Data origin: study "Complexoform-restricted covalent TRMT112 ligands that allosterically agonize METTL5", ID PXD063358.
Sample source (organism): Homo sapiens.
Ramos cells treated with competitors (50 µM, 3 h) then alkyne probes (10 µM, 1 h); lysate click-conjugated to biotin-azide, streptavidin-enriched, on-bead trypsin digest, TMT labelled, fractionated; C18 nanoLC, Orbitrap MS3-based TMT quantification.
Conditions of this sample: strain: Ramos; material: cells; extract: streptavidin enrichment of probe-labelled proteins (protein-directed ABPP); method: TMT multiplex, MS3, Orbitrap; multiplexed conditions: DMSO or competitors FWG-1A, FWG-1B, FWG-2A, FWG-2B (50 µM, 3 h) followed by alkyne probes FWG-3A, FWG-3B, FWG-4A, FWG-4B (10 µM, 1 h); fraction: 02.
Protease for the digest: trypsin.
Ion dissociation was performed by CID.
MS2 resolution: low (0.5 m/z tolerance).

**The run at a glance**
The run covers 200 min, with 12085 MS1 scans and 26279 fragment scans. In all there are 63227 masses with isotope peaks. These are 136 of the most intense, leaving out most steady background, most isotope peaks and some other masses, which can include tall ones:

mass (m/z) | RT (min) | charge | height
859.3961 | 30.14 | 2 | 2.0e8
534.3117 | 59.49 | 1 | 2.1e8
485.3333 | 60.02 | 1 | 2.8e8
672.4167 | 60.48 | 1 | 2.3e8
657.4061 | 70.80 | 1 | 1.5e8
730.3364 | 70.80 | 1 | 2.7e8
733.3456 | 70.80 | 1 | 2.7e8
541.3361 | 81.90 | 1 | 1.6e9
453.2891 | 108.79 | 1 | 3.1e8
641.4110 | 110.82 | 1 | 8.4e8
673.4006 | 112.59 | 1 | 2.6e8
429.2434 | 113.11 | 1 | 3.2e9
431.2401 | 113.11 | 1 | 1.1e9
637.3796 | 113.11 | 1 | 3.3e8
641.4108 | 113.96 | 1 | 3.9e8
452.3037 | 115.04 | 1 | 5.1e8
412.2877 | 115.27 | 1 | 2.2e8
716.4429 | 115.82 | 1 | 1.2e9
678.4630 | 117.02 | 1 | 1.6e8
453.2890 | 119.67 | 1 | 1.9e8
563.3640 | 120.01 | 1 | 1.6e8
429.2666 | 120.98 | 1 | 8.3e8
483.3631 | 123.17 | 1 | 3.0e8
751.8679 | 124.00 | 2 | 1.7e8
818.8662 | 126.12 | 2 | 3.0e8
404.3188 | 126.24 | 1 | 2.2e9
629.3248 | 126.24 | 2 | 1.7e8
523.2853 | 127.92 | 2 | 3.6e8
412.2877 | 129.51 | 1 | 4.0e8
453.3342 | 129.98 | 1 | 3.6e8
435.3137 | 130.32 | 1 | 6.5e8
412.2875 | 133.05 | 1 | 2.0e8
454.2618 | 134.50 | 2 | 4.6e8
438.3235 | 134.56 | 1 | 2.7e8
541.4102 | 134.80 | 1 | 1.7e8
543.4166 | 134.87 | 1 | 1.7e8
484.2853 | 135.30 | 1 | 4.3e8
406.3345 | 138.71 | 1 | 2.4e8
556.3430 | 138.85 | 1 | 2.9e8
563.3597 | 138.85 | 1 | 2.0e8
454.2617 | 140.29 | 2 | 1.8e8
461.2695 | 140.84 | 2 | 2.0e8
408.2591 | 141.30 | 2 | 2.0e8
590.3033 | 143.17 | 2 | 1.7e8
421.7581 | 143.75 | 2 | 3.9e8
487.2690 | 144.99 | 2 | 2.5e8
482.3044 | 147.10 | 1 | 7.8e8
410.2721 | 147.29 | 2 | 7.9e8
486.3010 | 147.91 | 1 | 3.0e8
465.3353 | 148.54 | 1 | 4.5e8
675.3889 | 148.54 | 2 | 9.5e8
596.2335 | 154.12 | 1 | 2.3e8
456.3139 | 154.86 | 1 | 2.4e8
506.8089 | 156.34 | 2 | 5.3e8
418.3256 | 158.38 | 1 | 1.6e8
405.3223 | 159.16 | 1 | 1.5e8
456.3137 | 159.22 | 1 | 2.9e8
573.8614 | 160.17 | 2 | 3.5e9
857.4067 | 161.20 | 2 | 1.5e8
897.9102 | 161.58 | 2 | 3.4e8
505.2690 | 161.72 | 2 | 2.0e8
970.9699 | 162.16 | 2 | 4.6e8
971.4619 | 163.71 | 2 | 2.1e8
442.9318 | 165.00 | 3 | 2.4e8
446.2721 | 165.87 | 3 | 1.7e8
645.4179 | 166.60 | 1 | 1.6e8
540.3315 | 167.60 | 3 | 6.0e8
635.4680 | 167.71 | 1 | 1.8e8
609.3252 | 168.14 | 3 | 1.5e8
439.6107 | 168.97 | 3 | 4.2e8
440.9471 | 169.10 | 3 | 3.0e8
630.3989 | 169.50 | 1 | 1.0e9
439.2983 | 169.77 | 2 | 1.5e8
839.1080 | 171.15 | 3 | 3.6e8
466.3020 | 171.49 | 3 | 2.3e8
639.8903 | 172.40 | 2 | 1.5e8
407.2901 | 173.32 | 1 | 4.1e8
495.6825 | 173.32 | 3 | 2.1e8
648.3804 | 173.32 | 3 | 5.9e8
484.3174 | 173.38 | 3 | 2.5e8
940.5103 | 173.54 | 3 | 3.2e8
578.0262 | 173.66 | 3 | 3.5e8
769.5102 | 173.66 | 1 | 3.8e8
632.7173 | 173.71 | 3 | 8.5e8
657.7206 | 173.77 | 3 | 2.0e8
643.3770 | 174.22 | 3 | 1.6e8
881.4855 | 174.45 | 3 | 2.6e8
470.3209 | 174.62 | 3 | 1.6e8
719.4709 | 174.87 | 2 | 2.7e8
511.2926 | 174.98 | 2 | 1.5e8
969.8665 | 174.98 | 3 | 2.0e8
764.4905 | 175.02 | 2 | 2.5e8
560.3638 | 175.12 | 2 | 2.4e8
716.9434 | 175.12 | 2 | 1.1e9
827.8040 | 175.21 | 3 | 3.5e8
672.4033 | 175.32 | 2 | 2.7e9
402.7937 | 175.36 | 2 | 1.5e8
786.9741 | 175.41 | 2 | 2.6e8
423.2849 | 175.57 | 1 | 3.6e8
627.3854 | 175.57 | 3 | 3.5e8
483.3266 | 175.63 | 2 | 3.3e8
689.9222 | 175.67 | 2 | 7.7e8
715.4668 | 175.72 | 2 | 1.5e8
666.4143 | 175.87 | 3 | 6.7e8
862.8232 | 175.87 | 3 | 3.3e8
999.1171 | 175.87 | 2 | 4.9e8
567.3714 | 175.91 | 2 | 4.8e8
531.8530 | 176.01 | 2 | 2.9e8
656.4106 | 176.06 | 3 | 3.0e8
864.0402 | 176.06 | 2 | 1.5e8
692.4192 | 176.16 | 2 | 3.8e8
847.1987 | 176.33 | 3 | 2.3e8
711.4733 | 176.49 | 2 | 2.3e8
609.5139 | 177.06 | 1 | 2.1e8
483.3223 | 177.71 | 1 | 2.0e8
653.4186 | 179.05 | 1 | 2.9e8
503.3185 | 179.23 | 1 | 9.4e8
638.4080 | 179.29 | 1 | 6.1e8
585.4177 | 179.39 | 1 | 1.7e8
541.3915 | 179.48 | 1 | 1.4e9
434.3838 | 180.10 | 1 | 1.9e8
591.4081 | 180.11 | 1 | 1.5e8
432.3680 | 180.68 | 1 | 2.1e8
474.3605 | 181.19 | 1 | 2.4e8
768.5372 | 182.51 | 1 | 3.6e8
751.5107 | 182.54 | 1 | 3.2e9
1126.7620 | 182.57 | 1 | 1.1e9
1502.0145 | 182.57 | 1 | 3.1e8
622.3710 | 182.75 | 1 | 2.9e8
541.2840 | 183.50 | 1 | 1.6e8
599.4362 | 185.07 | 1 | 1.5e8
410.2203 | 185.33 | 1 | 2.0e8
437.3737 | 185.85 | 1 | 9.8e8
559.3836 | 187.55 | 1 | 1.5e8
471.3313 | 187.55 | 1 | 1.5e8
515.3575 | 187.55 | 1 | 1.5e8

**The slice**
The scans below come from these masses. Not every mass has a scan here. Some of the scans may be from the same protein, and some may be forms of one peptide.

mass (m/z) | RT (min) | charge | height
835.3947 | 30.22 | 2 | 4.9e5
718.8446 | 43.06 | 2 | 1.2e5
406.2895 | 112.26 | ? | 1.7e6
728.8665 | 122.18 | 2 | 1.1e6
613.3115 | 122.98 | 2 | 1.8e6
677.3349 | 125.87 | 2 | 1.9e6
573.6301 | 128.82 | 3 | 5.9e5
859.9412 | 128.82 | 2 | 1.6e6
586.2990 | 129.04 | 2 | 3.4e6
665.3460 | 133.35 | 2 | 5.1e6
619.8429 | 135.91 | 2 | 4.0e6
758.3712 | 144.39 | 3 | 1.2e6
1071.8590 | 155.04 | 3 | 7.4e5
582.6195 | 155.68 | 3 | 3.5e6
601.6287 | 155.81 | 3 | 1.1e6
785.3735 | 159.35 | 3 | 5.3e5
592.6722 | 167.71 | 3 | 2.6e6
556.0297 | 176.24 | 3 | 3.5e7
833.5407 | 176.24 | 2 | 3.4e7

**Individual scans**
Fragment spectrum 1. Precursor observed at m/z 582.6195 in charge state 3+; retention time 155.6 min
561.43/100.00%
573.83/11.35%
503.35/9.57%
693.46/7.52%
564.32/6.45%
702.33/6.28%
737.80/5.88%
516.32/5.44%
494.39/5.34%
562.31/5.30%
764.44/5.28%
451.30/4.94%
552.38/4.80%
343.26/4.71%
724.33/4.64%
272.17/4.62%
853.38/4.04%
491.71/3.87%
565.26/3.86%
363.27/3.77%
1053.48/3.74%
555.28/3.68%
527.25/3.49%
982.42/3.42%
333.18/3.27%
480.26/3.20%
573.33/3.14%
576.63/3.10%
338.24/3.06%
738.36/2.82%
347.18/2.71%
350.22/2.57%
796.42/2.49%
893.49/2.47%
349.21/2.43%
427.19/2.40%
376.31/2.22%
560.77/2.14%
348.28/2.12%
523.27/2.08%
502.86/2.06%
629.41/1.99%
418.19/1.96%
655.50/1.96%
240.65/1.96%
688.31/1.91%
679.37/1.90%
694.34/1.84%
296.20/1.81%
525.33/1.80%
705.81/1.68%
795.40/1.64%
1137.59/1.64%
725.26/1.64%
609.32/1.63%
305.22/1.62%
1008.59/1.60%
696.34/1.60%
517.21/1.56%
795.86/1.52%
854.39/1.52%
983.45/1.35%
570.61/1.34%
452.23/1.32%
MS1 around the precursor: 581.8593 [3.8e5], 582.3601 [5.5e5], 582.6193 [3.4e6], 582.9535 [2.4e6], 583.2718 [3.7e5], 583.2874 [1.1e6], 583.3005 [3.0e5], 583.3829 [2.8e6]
Proposed sequence: [TMTpro]-AM[Oxidation]GLAEEDEHAPR
Confidence: 99%
Other contenders: none close
Protein: DNA-binding protein RFX5 (RFX5, P48382)
What each peak is: y2 at 272.17, y3 at 343.26, y4 at 480.26, y6 at 724.33, y7 at 853.38, y7^2+ at 427.19, y8 at 982.42, y8^2+ at 491.71, y9 at 1053.48, y9^2+ at 527.25, b1 at 376.31, b2 at 523.27, b5 at 764.44, b6 at 893.49, b8 at 1137.59, b10^2+ at 702.33, b11^2+ at 737.80, b7-H2O^2+ at 502.86, a3 at 552.38, y6 isotope at 725.26, y7 isotope at 854.39, y8 isotope at 983.45

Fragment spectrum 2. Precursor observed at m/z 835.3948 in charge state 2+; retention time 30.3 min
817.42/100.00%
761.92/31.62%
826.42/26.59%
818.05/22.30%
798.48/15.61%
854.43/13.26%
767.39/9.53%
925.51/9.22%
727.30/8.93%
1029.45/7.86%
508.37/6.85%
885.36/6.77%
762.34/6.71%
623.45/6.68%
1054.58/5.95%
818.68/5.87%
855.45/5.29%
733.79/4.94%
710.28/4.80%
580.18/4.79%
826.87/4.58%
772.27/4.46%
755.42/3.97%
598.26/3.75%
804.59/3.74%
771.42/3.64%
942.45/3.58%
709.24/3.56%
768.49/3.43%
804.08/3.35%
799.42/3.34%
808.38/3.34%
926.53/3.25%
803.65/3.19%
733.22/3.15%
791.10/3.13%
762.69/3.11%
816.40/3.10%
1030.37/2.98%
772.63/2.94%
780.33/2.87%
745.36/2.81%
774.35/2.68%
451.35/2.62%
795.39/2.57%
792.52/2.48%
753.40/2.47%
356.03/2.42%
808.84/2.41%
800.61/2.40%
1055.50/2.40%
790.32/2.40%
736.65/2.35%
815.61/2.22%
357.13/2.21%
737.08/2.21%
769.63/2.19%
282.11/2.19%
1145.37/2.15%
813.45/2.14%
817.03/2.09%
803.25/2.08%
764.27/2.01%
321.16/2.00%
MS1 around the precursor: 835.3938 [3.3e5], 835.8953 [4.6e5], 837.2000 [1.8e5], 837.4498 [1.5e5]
Proposed sequence: none found

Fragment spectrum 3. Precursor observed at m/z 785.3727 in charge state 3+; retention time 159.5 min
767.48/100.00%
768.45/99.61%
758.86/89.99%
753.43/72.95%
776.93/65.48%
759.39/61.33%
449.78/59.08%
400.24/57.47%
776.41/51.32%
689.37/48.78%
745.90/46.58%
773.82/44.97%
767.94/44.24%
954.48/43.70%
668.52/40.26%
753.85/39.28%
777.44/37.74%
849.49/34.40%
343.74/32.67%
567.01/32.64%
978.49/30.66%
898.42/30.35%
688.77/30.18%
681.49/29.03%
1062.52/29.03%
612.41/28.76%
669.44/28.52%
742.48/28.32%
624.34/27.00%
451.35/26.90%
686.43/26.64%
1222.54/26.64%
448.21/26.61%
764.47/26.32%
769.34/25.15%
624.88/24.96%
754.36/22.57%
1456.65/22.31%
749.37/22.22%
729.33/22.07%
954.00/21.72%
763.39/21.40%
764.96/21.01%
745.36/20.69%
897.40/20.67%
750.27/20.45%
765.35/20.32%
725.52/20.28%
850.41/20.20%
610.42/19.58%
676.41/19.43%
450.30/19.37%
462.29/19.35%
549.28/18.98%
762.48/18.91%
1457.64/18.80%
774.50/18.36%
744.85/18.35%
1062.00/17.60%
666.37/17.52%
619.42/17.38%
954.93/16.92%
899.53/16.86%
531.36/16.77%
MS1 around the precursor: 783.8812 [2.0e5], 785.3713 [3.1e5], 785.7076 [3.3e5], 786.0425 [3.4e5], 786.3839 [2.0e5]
Proposed sequence: [TMTpro]-EDHLVYADEESSNITDGR
Confidence: 99%
Other contenders: none close
Protein: Nuclear pore complex protein Nup153 (NUP153, P49790)
What each peak is: y4 at 448.21, y7 at 762.48, y8 at 849.49, y9 at 978.49, y11 at 1222.54, y13 at 1456.65, b2 at 549.28, b3 at 686.43, b3^2+ at 343.74, b4^2+ at 400.24, b5 at 898.42, b5^2+ at 449.78, b7^2+ at 567.01, b8^2+ at 624.34, b9^2+ at 688.77, b10^2+ at 753.43, b13^2+ at 897.40, b14^2+ at 954.00, b16^2+ at 1062.00, y7-NH3 at 745.36, b6^2+ or b2-H2O at 531.36, y8 isotope at 850.41, b5 isotope at 899.53, y13 isotope at 1457.64

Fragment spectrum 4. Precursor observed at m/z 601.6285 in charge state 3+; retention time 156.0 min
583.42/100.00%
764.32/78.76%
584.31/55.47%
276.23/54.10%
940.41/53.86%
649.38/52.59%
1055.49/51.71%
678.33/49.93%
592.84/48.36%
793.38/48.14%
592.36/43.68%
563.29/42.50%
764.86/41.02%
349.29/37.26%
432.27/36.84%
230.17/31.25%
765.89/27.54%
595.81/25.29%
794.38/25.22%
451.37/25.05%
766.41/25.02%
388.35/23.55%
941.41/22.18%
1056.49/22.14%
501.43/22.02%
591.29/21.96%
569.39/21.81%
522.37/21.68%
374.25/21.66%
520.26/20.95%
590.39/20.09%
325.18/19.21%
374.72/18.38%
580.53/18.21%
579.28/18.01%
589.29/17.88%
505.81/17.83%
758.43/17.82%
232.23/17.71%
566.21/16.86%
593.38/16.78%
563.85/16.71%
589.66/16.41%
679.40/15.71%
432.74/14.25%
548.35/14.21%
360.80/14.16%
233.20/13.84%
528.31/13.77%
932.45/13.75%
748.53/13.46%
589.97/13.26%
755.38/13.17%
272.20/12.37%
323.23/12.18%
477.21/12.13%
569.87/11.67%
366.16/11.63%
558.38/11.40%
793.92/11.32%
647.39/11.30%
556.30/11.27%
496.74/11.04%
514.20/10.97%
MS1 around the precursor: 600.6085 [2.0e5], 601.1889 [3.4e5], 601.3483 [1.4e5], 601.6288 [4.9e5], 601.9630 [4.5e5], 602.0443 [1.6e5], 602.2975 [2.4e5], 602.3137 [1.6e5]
Proposed sequence: TDK[TMTpro]VDFDSAEDTR
Confidence: 99%
Other contenders: none close
Protein: DENN domain-containing protein 4C (DENND4C, Q5VZ89)
What each peak is: y2 at 276.23, y4 at 520.26, y5 at 591.29, y6 at 678.33, y7 at 793.38, y8 at 940.41, y9 at 1055.49, y9^2+ at 528.31, y11^2+ at 793.92, b3 at 649.38, b3^2+ at 325.18, b4 at 748.53, b4^2+ at 374.72, b5^2+ at 432.27, b6^2+ at 505.81, b7^2+ at 563.29, b11^2+ at 764.32, y3-NH3 at 374.25, b11-H2O^2+ at 755.38, precursor-H2O^3+ at 595.81, y6 isotope at 679.40, y8 isotope at 941.41, y9 isotope at 1056.49

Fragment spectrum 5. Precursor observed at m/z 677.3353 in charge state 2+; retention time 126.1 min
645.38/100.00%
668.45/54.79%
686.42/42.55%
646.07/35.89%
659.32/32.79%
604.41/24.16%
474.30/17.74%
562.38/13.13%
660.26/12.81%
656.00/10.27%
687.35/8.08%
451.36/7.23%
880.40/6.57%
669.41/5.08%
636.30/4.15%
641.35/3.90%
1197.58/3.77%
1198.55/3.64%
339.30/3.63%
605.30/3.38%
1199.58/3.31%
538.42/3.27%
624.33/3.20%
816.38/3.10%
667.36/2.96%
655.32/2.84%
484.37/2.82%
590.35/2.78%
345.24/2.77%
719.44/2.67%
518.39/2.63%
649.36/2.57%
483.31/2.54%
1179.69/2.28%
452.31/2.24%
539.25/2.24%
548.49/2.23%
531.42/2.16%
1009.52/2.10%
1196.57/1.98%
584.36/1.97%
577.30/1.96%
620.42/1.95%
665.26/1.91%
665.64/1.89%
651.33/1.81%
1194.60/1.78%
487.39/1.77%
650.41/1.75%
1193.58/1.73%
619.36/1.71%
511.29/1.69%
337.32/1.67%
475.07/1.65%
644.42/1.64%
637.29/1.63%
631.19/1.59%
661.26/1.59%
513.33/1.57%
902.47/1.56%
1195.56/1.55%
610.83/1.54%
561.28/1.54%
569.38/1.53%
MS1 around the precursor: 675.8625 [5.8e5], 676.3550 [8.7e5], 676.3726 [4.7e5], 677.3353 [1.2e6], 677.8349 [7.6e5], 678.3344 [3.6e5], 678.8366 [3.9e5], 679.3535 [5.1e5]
Proposed sequence: [TMTpro]-M[Oxidation]TDPDEVAR
Confidence: 98%
Other contenders: none close
Protein: Friend leukemia integration 1 transcription factor (FLI1, Q01543) (or a close relative)
What each peak is: y3 at 345.24, y4 at 474.30, y6 at 686.42, b5 at 880.40, b6 at 1009.52, b8 at 1179.69, y6 isotope at 687.35

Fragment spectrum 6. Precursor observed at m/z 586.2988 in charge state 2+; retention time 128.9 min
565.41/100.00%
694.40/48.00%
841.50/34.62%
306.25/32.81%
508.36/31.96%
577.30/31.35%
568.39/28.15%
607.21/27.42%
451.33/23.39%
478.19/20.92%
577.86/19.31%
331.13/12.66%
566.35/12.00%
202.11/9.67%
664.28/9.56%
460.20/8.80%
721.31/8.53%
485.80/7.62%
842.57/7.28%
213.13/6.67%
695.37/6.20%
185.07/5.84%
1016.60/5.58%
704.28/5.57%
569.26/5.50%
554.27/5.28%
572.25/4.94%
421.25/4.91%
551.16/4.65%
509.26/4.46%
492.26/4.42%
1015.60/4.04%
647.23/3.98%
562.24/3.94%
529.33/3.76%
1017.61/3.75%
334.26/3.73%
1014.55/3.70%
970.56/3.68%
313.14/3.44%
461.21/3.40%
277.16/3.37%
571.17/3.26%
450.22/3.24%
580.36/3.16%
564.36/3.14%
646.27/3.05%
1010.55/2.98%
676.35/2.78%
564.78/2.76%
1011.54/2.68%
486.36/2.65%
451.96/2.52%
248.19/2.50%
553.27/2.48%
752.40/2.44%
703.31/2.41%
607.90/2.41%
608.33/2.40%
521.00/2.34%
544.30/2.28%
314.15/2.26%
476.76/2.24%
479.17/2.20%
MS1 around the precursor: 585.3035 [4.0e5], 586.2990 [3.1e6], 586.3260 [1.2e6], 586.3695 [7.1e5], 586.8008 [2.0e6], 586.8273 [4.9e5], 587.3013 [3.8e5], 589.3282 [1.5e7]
Proposed sequence: NSEFEGGK[TMTpro]
Confidence: 99%
Other contenders: none close
Protein: Nuclear pore complex protein Nup88 (NUP88, Q99567)
What each peak is: y1 at 451.33, y2 at 508.36, y3 at 565.41, y4 at 694.40, y5 at 841.50, y5^2+ at 421.25, y6 at 970.56, y6^2+ at 485.80, y7^2+ at 529.33, b2 at 202.11, b3 at 331.13, b4 at 478.19, b5 at 607.21, b6 at 664.28, b7 at 721.31, y4-H2O at 676.35, b2-NH3 at 185.07, b3-H2O at 313.14, b4-H2O at 460.20, b6-H2O at 646.27, b6-NH3 at 647.23, b7-H2O at 703.31, b7-NH3 at 704.28, a4 at 450.22, precursor-H2O^2+ at 577.30, b4 isotope at 479.17, y2 isotope at 509.26, y3 isotope at 566.35, y4 isotope at 695.37, y5 isotope at 842.57

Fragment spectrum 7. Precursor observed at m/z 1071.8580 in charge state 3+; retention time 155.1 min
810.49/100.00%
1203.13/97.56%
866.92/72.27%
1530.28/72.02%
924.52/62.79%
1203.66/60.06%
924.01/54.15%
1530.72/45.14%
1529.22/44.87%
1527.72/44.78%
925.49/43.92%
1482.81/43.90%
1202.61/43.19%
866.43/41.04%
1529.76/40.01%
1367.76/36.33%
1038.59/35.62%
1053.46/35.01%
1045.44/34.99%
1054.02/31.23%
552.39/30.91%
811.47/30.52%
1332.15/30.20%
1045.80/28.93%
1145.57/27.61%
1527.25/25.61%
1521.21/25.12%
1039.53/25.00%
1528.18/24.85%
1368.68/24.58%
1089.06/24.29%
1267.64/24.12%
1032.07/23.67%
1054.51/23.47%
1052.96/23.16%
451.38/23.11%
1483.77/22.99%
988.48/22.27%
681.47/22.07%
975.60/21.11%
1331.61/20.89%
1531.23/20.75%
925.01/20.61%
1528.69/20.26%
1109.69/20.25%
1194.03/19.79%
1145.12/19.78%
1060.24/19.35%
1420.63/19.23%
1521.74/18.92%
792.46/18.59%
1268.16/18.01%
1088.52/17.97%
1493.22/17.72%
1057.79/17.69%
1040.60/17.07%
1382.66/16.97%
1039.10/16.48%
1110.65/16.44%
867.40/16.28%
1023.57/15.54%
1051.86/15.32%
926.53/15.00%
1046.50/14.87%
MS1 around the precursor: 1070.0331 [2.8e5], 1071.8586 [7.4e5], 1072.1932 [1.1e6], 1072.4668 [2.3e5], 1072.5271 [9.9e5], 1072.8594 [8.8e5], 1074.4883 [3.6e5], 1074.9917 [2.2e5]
Proposed sequence: [TMTpro]-ASNGNARPETVTNDDEEALDEETK[TMTpro]
Confidence: 90%
Other contenders: none close
Protein: RNA-binding protein 25 (RBM25, P49756)
What each peak is: y1 at 451.38, y2 at 552.39, y3 at 681.47, y4 at 810.49, y5 at 925.49, y6 at 1038.59, y7 at 1109.69, y9 at 1367.76, y10 at 1482.81, b7 at 975.60, b14^2+ at 866.92, b15^2+ at 924.01, b16^2+ at 988.48, b17^2+ at 1053.46, b18^2+ at 1088.52, b19^2+ at 1145.12, b20^2+ at 1202.61, b22^2+ at 1331.61, y4-H2O at 792.46, y4 isotope at 811.47, y5 isotope at 926.53, y7 isotope at 1110.65, y9 isotope at 1368.68, y10 isotope at 1483.77

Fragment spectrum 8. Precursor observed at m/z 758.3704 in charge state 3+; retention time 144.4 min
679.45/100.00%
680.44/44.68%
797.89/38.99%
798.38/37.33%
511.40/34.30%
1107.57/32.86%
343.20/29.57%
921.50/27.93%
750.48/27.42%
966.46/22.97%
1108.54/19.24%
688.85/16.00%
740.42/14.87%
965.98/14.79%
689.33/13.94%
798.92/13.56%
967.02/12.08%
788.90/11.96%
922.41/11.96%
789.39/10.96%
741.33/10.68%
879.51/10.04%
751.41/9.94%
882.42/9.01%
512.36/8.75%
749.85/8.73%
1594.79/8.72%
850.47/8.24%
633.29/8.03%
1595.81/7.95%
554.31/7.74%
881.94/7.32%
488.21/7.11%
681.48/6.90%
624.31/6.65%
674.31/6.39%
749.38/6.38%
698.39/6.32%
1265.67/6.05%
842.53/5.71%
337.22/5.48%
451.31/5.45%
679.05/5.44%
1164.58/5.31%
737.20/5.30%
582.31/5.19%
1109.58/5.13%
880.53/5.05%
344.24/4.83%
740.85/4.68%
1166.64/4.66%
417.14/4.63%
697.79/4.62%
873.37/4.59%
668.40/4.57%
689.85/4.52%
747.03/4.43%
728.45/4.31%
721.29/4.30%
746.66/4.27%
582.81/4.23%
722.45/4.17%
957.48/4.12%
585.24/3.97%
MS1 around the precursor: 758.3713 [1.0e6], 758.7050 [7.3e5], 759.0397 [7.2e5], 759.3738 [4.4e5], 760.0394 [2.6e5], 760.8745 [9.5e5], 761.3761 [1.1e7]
Proposed sequence: [TMTpro]-ESAEEAWGTEEAPAPAPAR
Confidence: 99%
Other contenders: none close
Protein: Biogenesis of lysosome-related organelles complex 1 subunit 3 (BLOC1S3, Q6QNY0)
What each peak is: y3 at 343.20, y5 at 511.40, y6 at 582.31, y7 at 679.45, y8 at 750.48, y9 at 879.51, y12 at 1166.64, b4 at 721.29, b5 at 850.47, b6 at 921.50, b7 at 1107.57, b8 at 1164.58, b9 at 1265.67, b9^2+ at 633.29, b10^2+ at 697.79, b12 at 1594.79, b12^2+ at 797.89, b14^2+ at 881.94, b16^2+ at 965.98, b9-H2O^2+ at 624.31, b10-H2O^2+ at 688.85, b12-H2O^2+ at 788.90, y5 isotope at 512.36, y7 isotope at 680.44, y8 isotope at 751.41, y9 isotope at 880.53, b6 isotope at 922.41, b7 isotope at 1108.54, b12 isotope at 1595.81

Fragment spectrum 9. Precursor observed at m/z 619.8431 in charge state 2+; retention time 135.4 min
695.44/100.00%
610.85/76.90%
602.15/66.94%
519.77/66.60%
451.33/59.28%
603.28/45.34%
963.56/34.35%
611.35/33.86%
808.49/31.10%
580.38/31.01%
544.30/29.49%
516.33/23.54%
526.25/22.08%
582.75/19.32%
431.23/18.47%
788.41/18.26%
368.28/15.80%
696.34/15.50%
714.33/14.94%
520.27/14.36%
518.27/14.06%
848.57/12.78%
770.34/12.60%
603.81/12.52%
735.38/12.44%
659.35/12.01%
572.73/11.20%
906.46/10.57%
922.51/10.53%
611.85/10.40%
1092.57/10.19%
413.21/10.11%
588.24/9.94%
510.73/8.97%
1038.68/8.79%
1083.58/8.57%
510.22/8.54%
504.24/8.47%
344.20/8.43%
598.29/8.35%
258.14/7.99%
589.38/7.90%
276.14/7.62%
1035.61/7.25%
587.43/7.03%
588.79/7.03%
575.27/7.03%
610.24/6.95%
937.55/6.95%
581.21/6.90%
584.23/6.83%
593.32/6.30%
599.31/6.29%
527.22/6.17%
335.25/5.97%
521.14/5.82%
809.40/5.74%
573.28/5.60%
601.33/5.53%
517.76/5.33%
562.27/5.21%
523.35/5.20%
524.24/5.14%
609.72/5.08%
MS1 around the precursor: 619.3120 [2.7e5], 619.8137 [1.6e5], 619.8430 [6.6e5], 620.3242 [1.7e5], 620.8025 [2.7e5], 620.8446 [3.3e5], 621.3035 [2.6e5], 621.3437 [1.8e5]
Proposed sequence: TVTEIDEK[TMTpro]
Confidence: 99%
Other contenders: none close
Protein: Proteasome activator complex subunit 3 (PSME3, P61289)
What each peak is: y1 at 451.33, y2 at 580.38, y3 at 695.44, y4 at 808.49, y5 at 937.55, y6 at 1038.68, y6^2+ at 519.77, b4 at 431.23, b5 at 544.30, b6 at 659.35, b7 at 788.41, y2-H2O at 562.27, b4-H2O at 413.21, b5-H2O at 526.25, b7-H2O at 770.34, a5 at 516.33, precursor-H2O^2+ at 610.85, b5-H2O isotope at 527.22, y2 isotope at 581.21, y3 isotope at 696.34, y4 isotope at 809.40

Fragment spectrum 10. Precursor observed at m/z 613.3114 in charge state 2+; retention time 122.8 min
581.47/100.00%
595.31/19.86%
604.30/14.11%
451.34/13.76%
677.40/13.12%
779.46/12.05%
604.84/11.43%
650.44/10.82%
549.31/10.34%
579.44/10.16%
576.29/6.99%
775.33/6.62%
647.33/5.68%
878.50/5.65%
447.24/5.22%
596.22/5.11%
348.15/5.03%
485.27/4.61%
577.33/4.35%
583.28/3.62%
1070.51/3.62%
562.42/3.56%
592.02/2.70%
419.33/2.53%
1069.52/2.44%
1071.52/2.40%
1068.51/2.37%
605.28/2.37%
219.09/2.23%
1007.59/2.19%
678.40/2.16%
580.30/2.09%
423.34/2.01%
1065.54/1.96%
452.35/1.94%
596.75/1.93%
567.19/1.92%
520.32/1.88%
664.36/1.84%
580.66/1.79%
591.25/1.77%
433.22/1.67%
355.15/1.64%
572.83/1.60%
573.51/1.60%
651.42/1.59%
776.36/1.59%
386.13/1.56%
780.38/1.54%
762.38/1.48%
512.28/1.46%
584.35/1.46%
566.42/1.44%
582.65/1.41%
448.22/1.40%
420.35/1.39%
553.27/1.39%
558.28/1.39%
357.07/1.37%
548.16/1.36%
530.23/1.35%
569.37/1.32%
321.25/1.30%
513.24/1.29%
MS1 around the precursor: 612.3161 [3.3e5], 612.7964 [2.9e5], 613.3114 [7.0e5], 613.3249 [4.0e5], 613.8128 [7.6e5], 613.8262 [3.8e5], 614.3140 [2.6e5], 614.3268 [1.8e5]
Proposed sequence: [TMTpro]-QEDIM[Oxidation]NR
Confidence: 90%
Other contenders: none close
Protein: Nuclear pore complex protein Nup88 (NUP88, Q99567)
What each peak is: y4 at 549.31, b2 at 562.42, b3 at 677.40, y3-NH3 at 419.33, y5-NH3 at 647.33, y6-H2O at 775.33, precursor-H2O^2+ at 604.30, b3 isotope at 678.40

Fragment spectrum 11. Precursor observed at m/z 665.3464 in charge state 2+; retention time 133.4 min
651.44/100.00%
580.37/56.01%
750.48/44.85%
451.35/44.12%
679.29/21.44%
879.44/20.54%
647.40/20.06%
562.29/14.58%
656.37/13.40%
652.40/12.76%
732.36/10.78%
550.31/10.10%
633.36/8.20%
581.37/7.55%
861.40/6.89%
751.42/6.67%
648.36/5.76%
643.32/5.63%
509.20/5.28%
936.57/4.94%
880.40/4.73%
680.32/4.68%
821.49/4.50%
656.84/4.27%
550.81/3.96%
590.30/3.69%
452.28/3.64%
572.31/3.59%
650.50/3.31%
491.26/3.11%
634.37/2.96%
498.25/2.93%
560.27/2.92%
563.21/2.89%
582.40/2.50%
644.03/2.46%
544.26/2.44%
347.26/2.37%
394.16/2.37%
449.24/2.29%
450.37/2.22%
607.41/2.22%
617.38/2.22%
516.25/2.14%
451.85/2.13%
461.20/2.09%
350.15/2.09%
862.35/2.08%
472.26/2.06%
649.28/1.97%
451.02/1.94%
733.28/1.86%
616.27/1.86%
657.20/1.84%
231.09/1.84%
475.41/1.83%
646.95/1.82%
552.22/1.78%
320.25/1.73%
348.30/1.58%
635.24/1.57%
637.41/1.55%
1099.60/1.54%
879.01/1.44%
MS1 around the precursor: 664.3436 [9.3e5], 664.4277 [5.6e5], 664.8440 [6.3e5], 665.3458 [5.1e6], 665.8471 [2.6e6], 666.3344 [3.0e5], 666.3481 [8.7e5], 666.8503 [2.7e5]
Proposed sequence: TEYDAVAEK[TMTpro]
Confidence: 99%
Other contenders: none close
Protein: Structural maintenance of chromosomes protein 4 (SMC4, Q9NTJ3)
What each peak is: y1 at 451.35, y2 at 580.37, y3 at 651.44, y4 at 750.48, y5 at 821.49, y6 at 936.57, y7^2+ at 550.31, b2 at 231.09, b3 at 394.16, b4 at 509.20, b6 at 679.29, b8 at 879.44, y3-H2O at 633.36, b4-H2O at 491.26, b7-H2O at 732.36, b8-H2O at 861.40, b5-H2O or y2-H2O at 562.29, precursor-H2O^2+ at 656.37, y2 isotope at 581.37, y3 isotope at 652.40, b6 isotope at 680.32, b7-H2O isotope at 733.28, y4 isotope at 751.42, b8-H2O isotope at 862.35, b8 isotope at 880.40

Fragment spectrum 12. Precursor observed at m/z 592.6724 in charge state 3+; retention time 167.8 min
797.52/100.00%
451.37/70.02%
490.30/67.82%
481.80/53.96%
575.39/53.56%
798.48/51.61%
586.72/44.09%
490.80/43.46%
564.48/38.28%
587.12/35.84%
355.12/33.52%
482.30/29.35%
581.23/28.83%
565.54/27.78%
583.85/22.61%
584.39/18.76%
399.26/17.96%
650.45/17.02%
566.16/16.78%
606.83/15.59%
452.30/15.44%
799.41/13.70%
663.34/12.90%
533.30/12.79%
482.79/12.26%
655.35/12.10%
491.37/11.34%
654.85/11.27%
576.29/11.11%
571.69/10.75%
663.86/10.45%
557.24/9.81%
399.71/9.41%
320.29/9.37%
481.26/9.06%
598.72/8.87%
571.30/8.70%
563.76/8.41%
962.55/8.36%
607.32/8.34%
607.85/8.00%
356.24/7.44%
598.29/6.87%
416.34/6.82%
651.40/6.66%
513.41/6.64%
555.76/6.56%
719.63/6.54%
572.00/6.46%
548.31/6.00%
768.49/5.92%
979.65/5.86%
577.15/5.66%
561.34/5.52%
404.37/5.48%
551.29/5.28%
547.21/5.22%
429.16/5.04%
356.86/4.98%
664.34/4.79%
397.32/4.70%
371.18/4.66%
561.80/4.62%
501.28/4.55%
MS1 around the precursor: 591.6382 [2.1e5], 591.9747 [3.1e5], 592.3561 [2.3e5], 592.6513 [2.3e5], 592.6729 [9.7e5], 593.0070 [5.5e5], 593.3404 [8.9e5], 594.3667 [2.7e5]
Proposed sequence: [TMTpro]-VFVM[Oxidation]PNGM[Oxidation]LK[TMTpro]
Confidence: 99%
Other contenders: none close
Protein: Proteasome activator complex subunit 3 (PSME3, P61289)
What each peak is: y1 at 451.37, y2 at 564.48, y4 at 768.49, y6 at 979.65, y6^2+ at 490.30, y7^2+ at 563.76, b1 at 404.37, b2 at 551.29, b3 at 650.45, b4 at 797.52, b8^2+ at 606.83, b9^2+ at 663.34, b7^2+ or b2-H2O at 533.30, precursor-H2O^3+ at 586.72, y1 isotope at 452.30, b3 isotope at 651.40, b4 isotope at 798.48

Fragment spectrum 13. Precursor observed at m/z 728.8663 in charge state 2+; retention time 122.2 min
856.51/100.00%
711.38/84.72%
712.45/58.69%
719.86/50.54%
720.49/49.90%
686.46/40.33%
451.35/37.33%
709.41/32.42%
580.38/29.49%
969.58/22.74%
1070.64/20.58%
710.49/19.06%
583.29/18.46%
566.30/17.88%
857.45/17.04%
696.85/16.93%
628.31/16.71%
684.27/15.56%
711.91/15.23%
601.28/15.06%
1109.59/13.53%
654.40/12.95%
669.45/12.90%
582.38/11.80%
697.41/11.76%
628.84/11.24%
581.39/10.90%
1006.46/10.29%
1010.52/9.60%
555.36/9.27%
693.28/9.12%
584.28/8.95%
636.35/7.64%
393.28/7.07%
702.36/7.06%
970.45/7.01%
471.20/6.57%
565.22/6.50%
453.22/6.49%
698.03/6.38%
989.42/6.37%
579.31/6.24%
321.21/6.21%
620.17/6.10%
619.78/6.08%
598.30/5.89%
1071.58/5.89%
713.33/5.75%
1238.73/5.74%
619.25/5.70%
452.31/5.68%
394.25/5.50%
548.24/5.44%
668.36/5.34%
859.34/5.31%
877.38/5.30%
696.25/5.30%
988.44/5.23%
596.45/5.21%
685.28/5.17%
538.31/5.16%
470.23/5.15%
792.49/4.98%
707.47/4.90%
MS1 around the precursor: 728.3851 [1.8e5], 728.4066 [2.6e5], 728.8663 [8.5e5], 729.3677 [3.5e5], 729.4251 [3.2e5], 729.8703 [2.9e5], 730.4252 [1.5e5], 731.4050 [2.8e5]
Proposed sequence: SNGQTIM[Oxidation]EEK[TMTpro]
Confidence: 99%
Other contenders: none close
Protein: Rho guanine nucleotide exchange factor 6 (ARHGEF6, Q15052)
What each peak is: y1 at 451.35, y2 at 580.38, y3 at 709.41, y4 at 856.51, y5 at 969.58, y6 at 1070.64, y8^2+ at 628.31, b6 at 601.28, b8 at 877.38, b9 at 1006.46, y8-NH3 at 1238.73, b5-H2O at 470.23, b5-NH3 at 471.20, b6-H2O at 583.29, b8-H2O at 859.34, b9-H2O at 988.44, b9-NH3 at 989.42, precursor-H2O^2+ at 719.86, y1 isotope at 452.31, y2 isotope at 581.39, y3 isotope at 710.49, y4 isotope at 857.45, y5 isotope at 970.45, y6 isotope at 1071.58

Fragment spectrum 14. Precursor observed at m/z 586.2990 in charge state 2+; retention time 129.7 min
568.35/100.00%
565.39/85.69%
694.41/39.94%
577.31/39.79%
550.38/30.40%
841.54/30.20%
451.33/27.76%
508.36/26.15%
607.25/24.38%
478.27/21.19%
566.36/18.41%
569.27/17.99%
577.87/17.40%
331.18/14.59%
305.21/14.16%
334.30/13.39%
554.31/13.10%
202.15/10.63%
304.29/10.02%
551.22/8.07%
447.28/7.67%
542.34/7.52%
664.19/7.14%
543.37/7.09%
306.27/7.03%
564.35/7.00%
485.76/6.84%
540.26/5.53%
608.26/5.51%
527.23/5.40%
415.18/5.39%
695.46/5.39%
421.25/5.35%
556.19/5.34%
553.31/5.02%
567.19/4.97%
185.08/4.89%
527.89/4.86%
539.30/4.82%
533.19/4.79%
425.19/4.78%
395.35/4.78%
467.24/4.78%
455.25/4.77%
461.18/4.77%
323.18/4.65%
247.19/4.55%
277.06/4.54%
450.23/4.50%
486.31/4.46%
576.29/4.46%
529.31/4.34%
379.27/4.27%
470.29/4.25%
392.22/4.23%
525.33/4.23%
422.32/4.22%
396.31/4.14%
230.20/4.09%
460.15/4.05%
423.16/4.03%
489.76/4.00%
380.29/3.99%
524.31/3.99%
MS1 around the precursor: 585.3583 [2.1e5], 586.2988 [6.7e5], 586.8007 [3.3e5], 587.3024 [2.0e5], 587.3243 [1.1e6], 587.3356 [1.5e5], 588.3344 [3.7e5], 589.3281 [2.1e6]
The same precursor as scan 6. The peaks in common include that scan's b4, b5, b6, y1, y2, y3, y4 and y5.
Proposed sequence: NSEFEGGK[TMTpro]
Confidence: 99%
Other contenders: none close
Protein: Nuclear pore complex protein Nup88 (NUP88, Q99567)
What each peak is: y1 at 451.33, y2 at 508.36, y3 at 565.39, y4 at 694.41, y5 at 841.54, b2 at 202.15, b3 at 331.18, b4 at 478.27, b5 at 607.25, b6 at 664.19, b2-NH3 at 185.08, b4-H2O at 460.15, b4-NH3 at 461.18, a4 at 450.23, precursor-H2O^2+ at 577.31, y3 isotope at 566.36, b5 isotope at 608.26, y4 isotope at 695.46

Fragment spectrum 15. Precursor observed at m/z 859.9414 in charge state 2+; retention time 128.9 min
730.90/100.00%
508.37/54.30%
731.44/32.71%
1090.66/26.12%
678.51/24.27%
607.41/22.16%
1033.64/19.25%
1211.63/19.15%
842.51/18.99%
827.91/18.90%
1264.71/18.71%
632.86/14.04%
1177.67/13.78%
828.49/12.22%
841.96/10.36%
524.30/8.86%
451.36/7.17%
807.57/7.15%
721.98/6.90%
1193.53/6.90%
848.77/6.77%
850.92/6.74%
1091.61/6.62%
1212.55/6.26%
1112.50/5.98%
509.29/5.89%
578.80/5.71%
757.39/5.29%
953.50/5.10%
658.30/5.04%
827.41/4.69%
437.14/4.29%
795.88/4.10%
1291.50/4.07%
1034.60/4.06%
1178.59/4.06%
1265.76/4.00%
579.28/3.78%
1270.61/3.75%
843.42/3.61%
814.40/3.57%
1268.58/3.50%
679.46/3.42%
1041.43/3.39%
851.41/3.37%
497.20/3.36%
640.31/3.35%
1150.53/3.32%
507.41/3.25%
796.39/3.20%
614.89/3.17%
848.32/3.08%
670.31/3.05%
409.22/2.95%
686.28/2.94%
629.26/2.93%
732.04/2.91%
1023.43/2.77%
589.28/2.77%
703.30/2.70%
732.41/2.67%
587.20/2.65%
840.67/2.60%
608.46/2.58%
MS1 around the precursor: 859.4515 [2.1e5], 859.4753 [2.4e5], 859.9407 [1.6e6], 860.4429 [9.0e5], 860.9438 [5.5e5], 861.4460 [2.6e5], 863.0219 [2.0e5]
Proposed sequence: EEPVSSGPEEAVGK[TMTpro]
Confidence: 99%
Other contenders: none close
Protein: Nucleolar protein 56 (NOP56, O00567)
What each peak is: y1 at 451.36, y2 at 508.37, y3 at 607.41, y4 at 678.51, y5 at 807.57, y7 at 1033.64, y8 at 1090.66, y9 at 1177.67, y10 at 1264.71, y10^2+ at 632.86, y12^2+ at 730.90, b6 at 629.26, b7 at 686.28, b10 at 1041.43, b11 at 1112.50, b12 at 1211.63, b13 at 1268.58, b4-H2O at 437.14, b5-H2O at 524.30, b10-H2O at 1023.43, b12-H2O at 1193.53, a7 at 658.30, y2 isotope at 509.29, y3 isotope at 608.46, y4 isotope at 679.46, y7 isotope at 1034.60, y8 isotope at 1091.61, y9 isotope at 1178.59, b12 isotope at 1212.55, y10 isotope at 1265.76

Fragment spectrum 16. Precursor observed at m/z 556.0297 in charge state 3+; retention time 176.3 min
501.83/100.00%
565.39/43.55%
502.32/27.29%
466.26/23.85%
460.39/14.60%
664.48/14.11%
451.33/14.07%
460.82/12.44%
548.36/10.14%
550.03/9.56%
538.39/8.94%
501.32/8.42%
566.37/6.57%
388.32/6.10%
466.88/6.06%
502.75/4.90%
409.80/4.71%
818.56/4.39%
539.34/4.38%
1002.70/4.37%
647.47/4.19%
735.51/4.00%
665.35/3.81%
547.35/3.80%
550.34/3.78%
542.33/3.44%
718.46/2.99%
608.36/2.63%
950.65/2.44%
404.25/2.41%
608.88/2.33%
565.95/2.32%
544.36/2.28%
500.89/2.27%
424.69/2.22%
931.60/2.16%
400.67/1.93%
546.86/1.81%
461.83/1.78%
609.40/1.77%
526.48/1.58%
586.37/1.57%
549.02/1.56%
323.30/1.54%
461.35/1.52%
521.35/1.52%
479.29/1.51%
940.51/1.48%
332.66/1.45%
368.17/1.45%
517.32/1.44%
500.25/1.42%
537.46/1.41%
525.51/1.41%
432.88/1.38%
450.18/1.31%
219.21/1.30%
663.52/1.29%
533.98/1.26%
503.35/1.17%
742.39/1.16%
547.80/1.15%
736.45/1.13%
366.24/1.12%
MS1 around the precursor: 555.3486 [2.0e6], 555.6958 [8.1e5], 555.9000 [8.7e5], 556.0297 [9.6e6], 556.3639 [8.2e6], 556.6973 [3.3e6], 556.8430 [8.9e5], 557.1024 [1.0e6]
Proposed sequence: [TMTpro]-VLSTLLAVNK[TMTpro]
Confidence: 99%
Other contenders: none close
Protein: Rho guanine nucleotide exchange factor 6 (ARHGEF6, Q15052)
What each peak is: y1 at 451.33, y2 at 565.39, y3 at 664.48, y4 at 735.51, b1 at 404.25, b5 at 818.56, b5^2+ at 409.80, b6 at 931.60, b6^2+ at 466.26, b7 at 1002.70, b7^2+ at 501.83, b9^2+ at 608.36, y2-H2O at 547.35, y2-NH3 at 548.36, y3-NH3 at 647.47, y4-NH3 at 718.46, precursor-H2O^3+ at 550.03, y3 isotope at 665.35, y4 isotope at 736.45

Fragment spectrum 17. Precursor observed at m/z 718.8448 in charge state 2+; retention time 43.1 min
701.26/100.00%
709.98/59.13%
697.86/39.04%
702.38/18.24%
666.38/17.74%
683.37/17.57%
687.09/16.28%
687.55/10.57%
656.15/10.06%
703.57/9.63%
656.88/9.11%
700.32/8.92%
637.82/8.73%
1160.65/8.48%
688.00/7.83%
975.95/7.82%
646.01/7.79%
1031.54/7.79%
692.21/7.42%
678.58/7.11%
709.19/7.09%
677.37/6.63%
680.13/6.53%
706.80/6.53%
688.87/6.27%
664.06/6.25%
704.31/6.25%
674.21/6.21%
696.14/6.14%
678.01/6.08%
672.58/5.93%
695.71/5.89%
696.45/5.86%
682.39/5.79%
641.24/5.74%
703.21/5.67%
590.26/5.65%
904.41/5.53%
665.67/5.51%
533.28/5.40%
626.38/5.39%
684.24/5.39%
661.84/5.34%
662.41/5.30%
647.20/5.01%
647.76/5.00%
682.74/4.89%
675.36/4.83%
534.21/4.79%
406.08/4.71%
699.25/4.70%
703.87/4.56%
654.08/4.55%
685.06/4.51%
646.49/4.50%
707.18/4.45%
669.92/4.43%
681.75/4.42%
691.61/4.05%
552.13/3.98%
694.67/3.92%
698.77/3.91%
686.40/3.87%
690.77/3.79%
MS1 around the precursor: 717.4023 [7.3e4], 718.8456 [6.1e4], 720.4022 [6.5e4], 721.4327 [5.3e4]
Proposed sequence: [TMTpro]-EVSGPEGAEGGGS
Confidence: 90%
Other contenders: none close
Protein: Isoform 3 of HIRA-interacting protein 3 (HIRIP3, Q9BW71-3)
What each peak is: y5 at 406.08, y11 at 904.41, b2 at 533.28, b4 at 677.37, b8 at 1031.54, b9 at 1160.65, precursor-H2O^2+ at 709.98

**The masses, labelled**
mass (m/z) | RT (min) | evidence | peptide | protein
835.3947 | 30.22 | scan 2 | unassigned | -
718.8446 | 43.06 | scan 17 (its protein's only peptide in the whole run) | [TMTpro]-EVSGPEGAEGGGS | HIRIP3 (rests on one peptide)
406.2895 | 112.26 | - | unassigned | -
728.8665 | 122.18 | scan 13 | SNGQTIM[Oxidation]EEK[TMTpro] | ARHGEF6
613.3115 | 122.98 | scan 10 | [TMTpro]-QEDIM[Oxidation]NR | NUP88
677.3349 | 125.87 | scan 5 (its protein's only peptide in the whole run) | [TMTpro]-M[Oxidation]TDPDEVAR | FLI1 (or a close relative) (rests on one peptide)
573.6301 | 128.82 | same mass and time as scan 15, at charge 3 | EEPVSSGPEEAVGK[TMTpro] | NOP56
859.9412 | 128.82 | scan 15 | EEPVSSGPEEAVGK[TMTpro] | NOP56
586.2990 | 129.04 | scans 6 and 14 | NSEFEGGK[TMTpro] | NUP88
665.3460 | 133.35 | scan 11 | TEYDAVAEK[TMTpro] | SMC4
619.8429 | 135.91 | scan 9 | TVTEIDEK[TMTpro] | PSME3
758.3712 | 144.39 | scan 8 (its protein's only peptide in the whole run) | [TMTpro]-ESAEEAWGTEEAPAPAPAR | BLOC1S3 (rests on one peptide)
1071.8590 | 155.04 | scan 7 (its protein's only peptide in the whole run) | [TMTpro]-ASNGNARPETVTNDDEEALDEETK[TMTpro] | RBM25 (rests on one peptide)
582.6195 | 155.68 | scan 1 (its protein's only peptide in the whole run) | [TMTpro]-AM[Oxidation]GLAEEDEHAPR | RFX5 (rests on one peptide)
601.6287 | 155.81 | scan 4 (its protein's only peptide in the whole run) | TDK[TMTpro]VDFDSAEDTR | DENND4C (rests on one peptide)
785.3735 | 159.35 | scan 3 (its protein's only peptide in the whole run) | [TMTpro]-EDHLVYADEESSNITDGR | NUP153 (rests on one peptide)
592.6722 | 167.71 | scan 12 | [TMTpro]-VFVM[Oxidation]PNGM[Oxidation]LK[TMTpro] | PSME3
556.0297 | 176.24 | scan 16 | [TMTpro]-VLSTLLAVNK[TMTpro] | ARHGEF6
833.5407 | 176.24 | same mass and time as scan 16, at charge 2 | [TMTpro]-VLSTLLAVNK[TMTpro] | ARHGEF6

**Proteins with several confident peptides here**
- Scans 6, 10 and 14: 2 peptides of Nuclear pore complex protein Nup88 (NUP88, Q99567). These scans cover residues 143-150 and 633-639 of its 741 residues.
- Scans 9 and 12: 2 peptides of Proteasome activator complex subunit 3 (PSME3, P61289). These scans cover residues 101-110 and 205-212 of its 254 residues.
- Scans 13 and 16: 2 peptides of Rho guanine nucleotide exchange factor 6 (ARHGEF6, Q15052). These scans cover residues 99-108 and 703-712 of its 776 residues.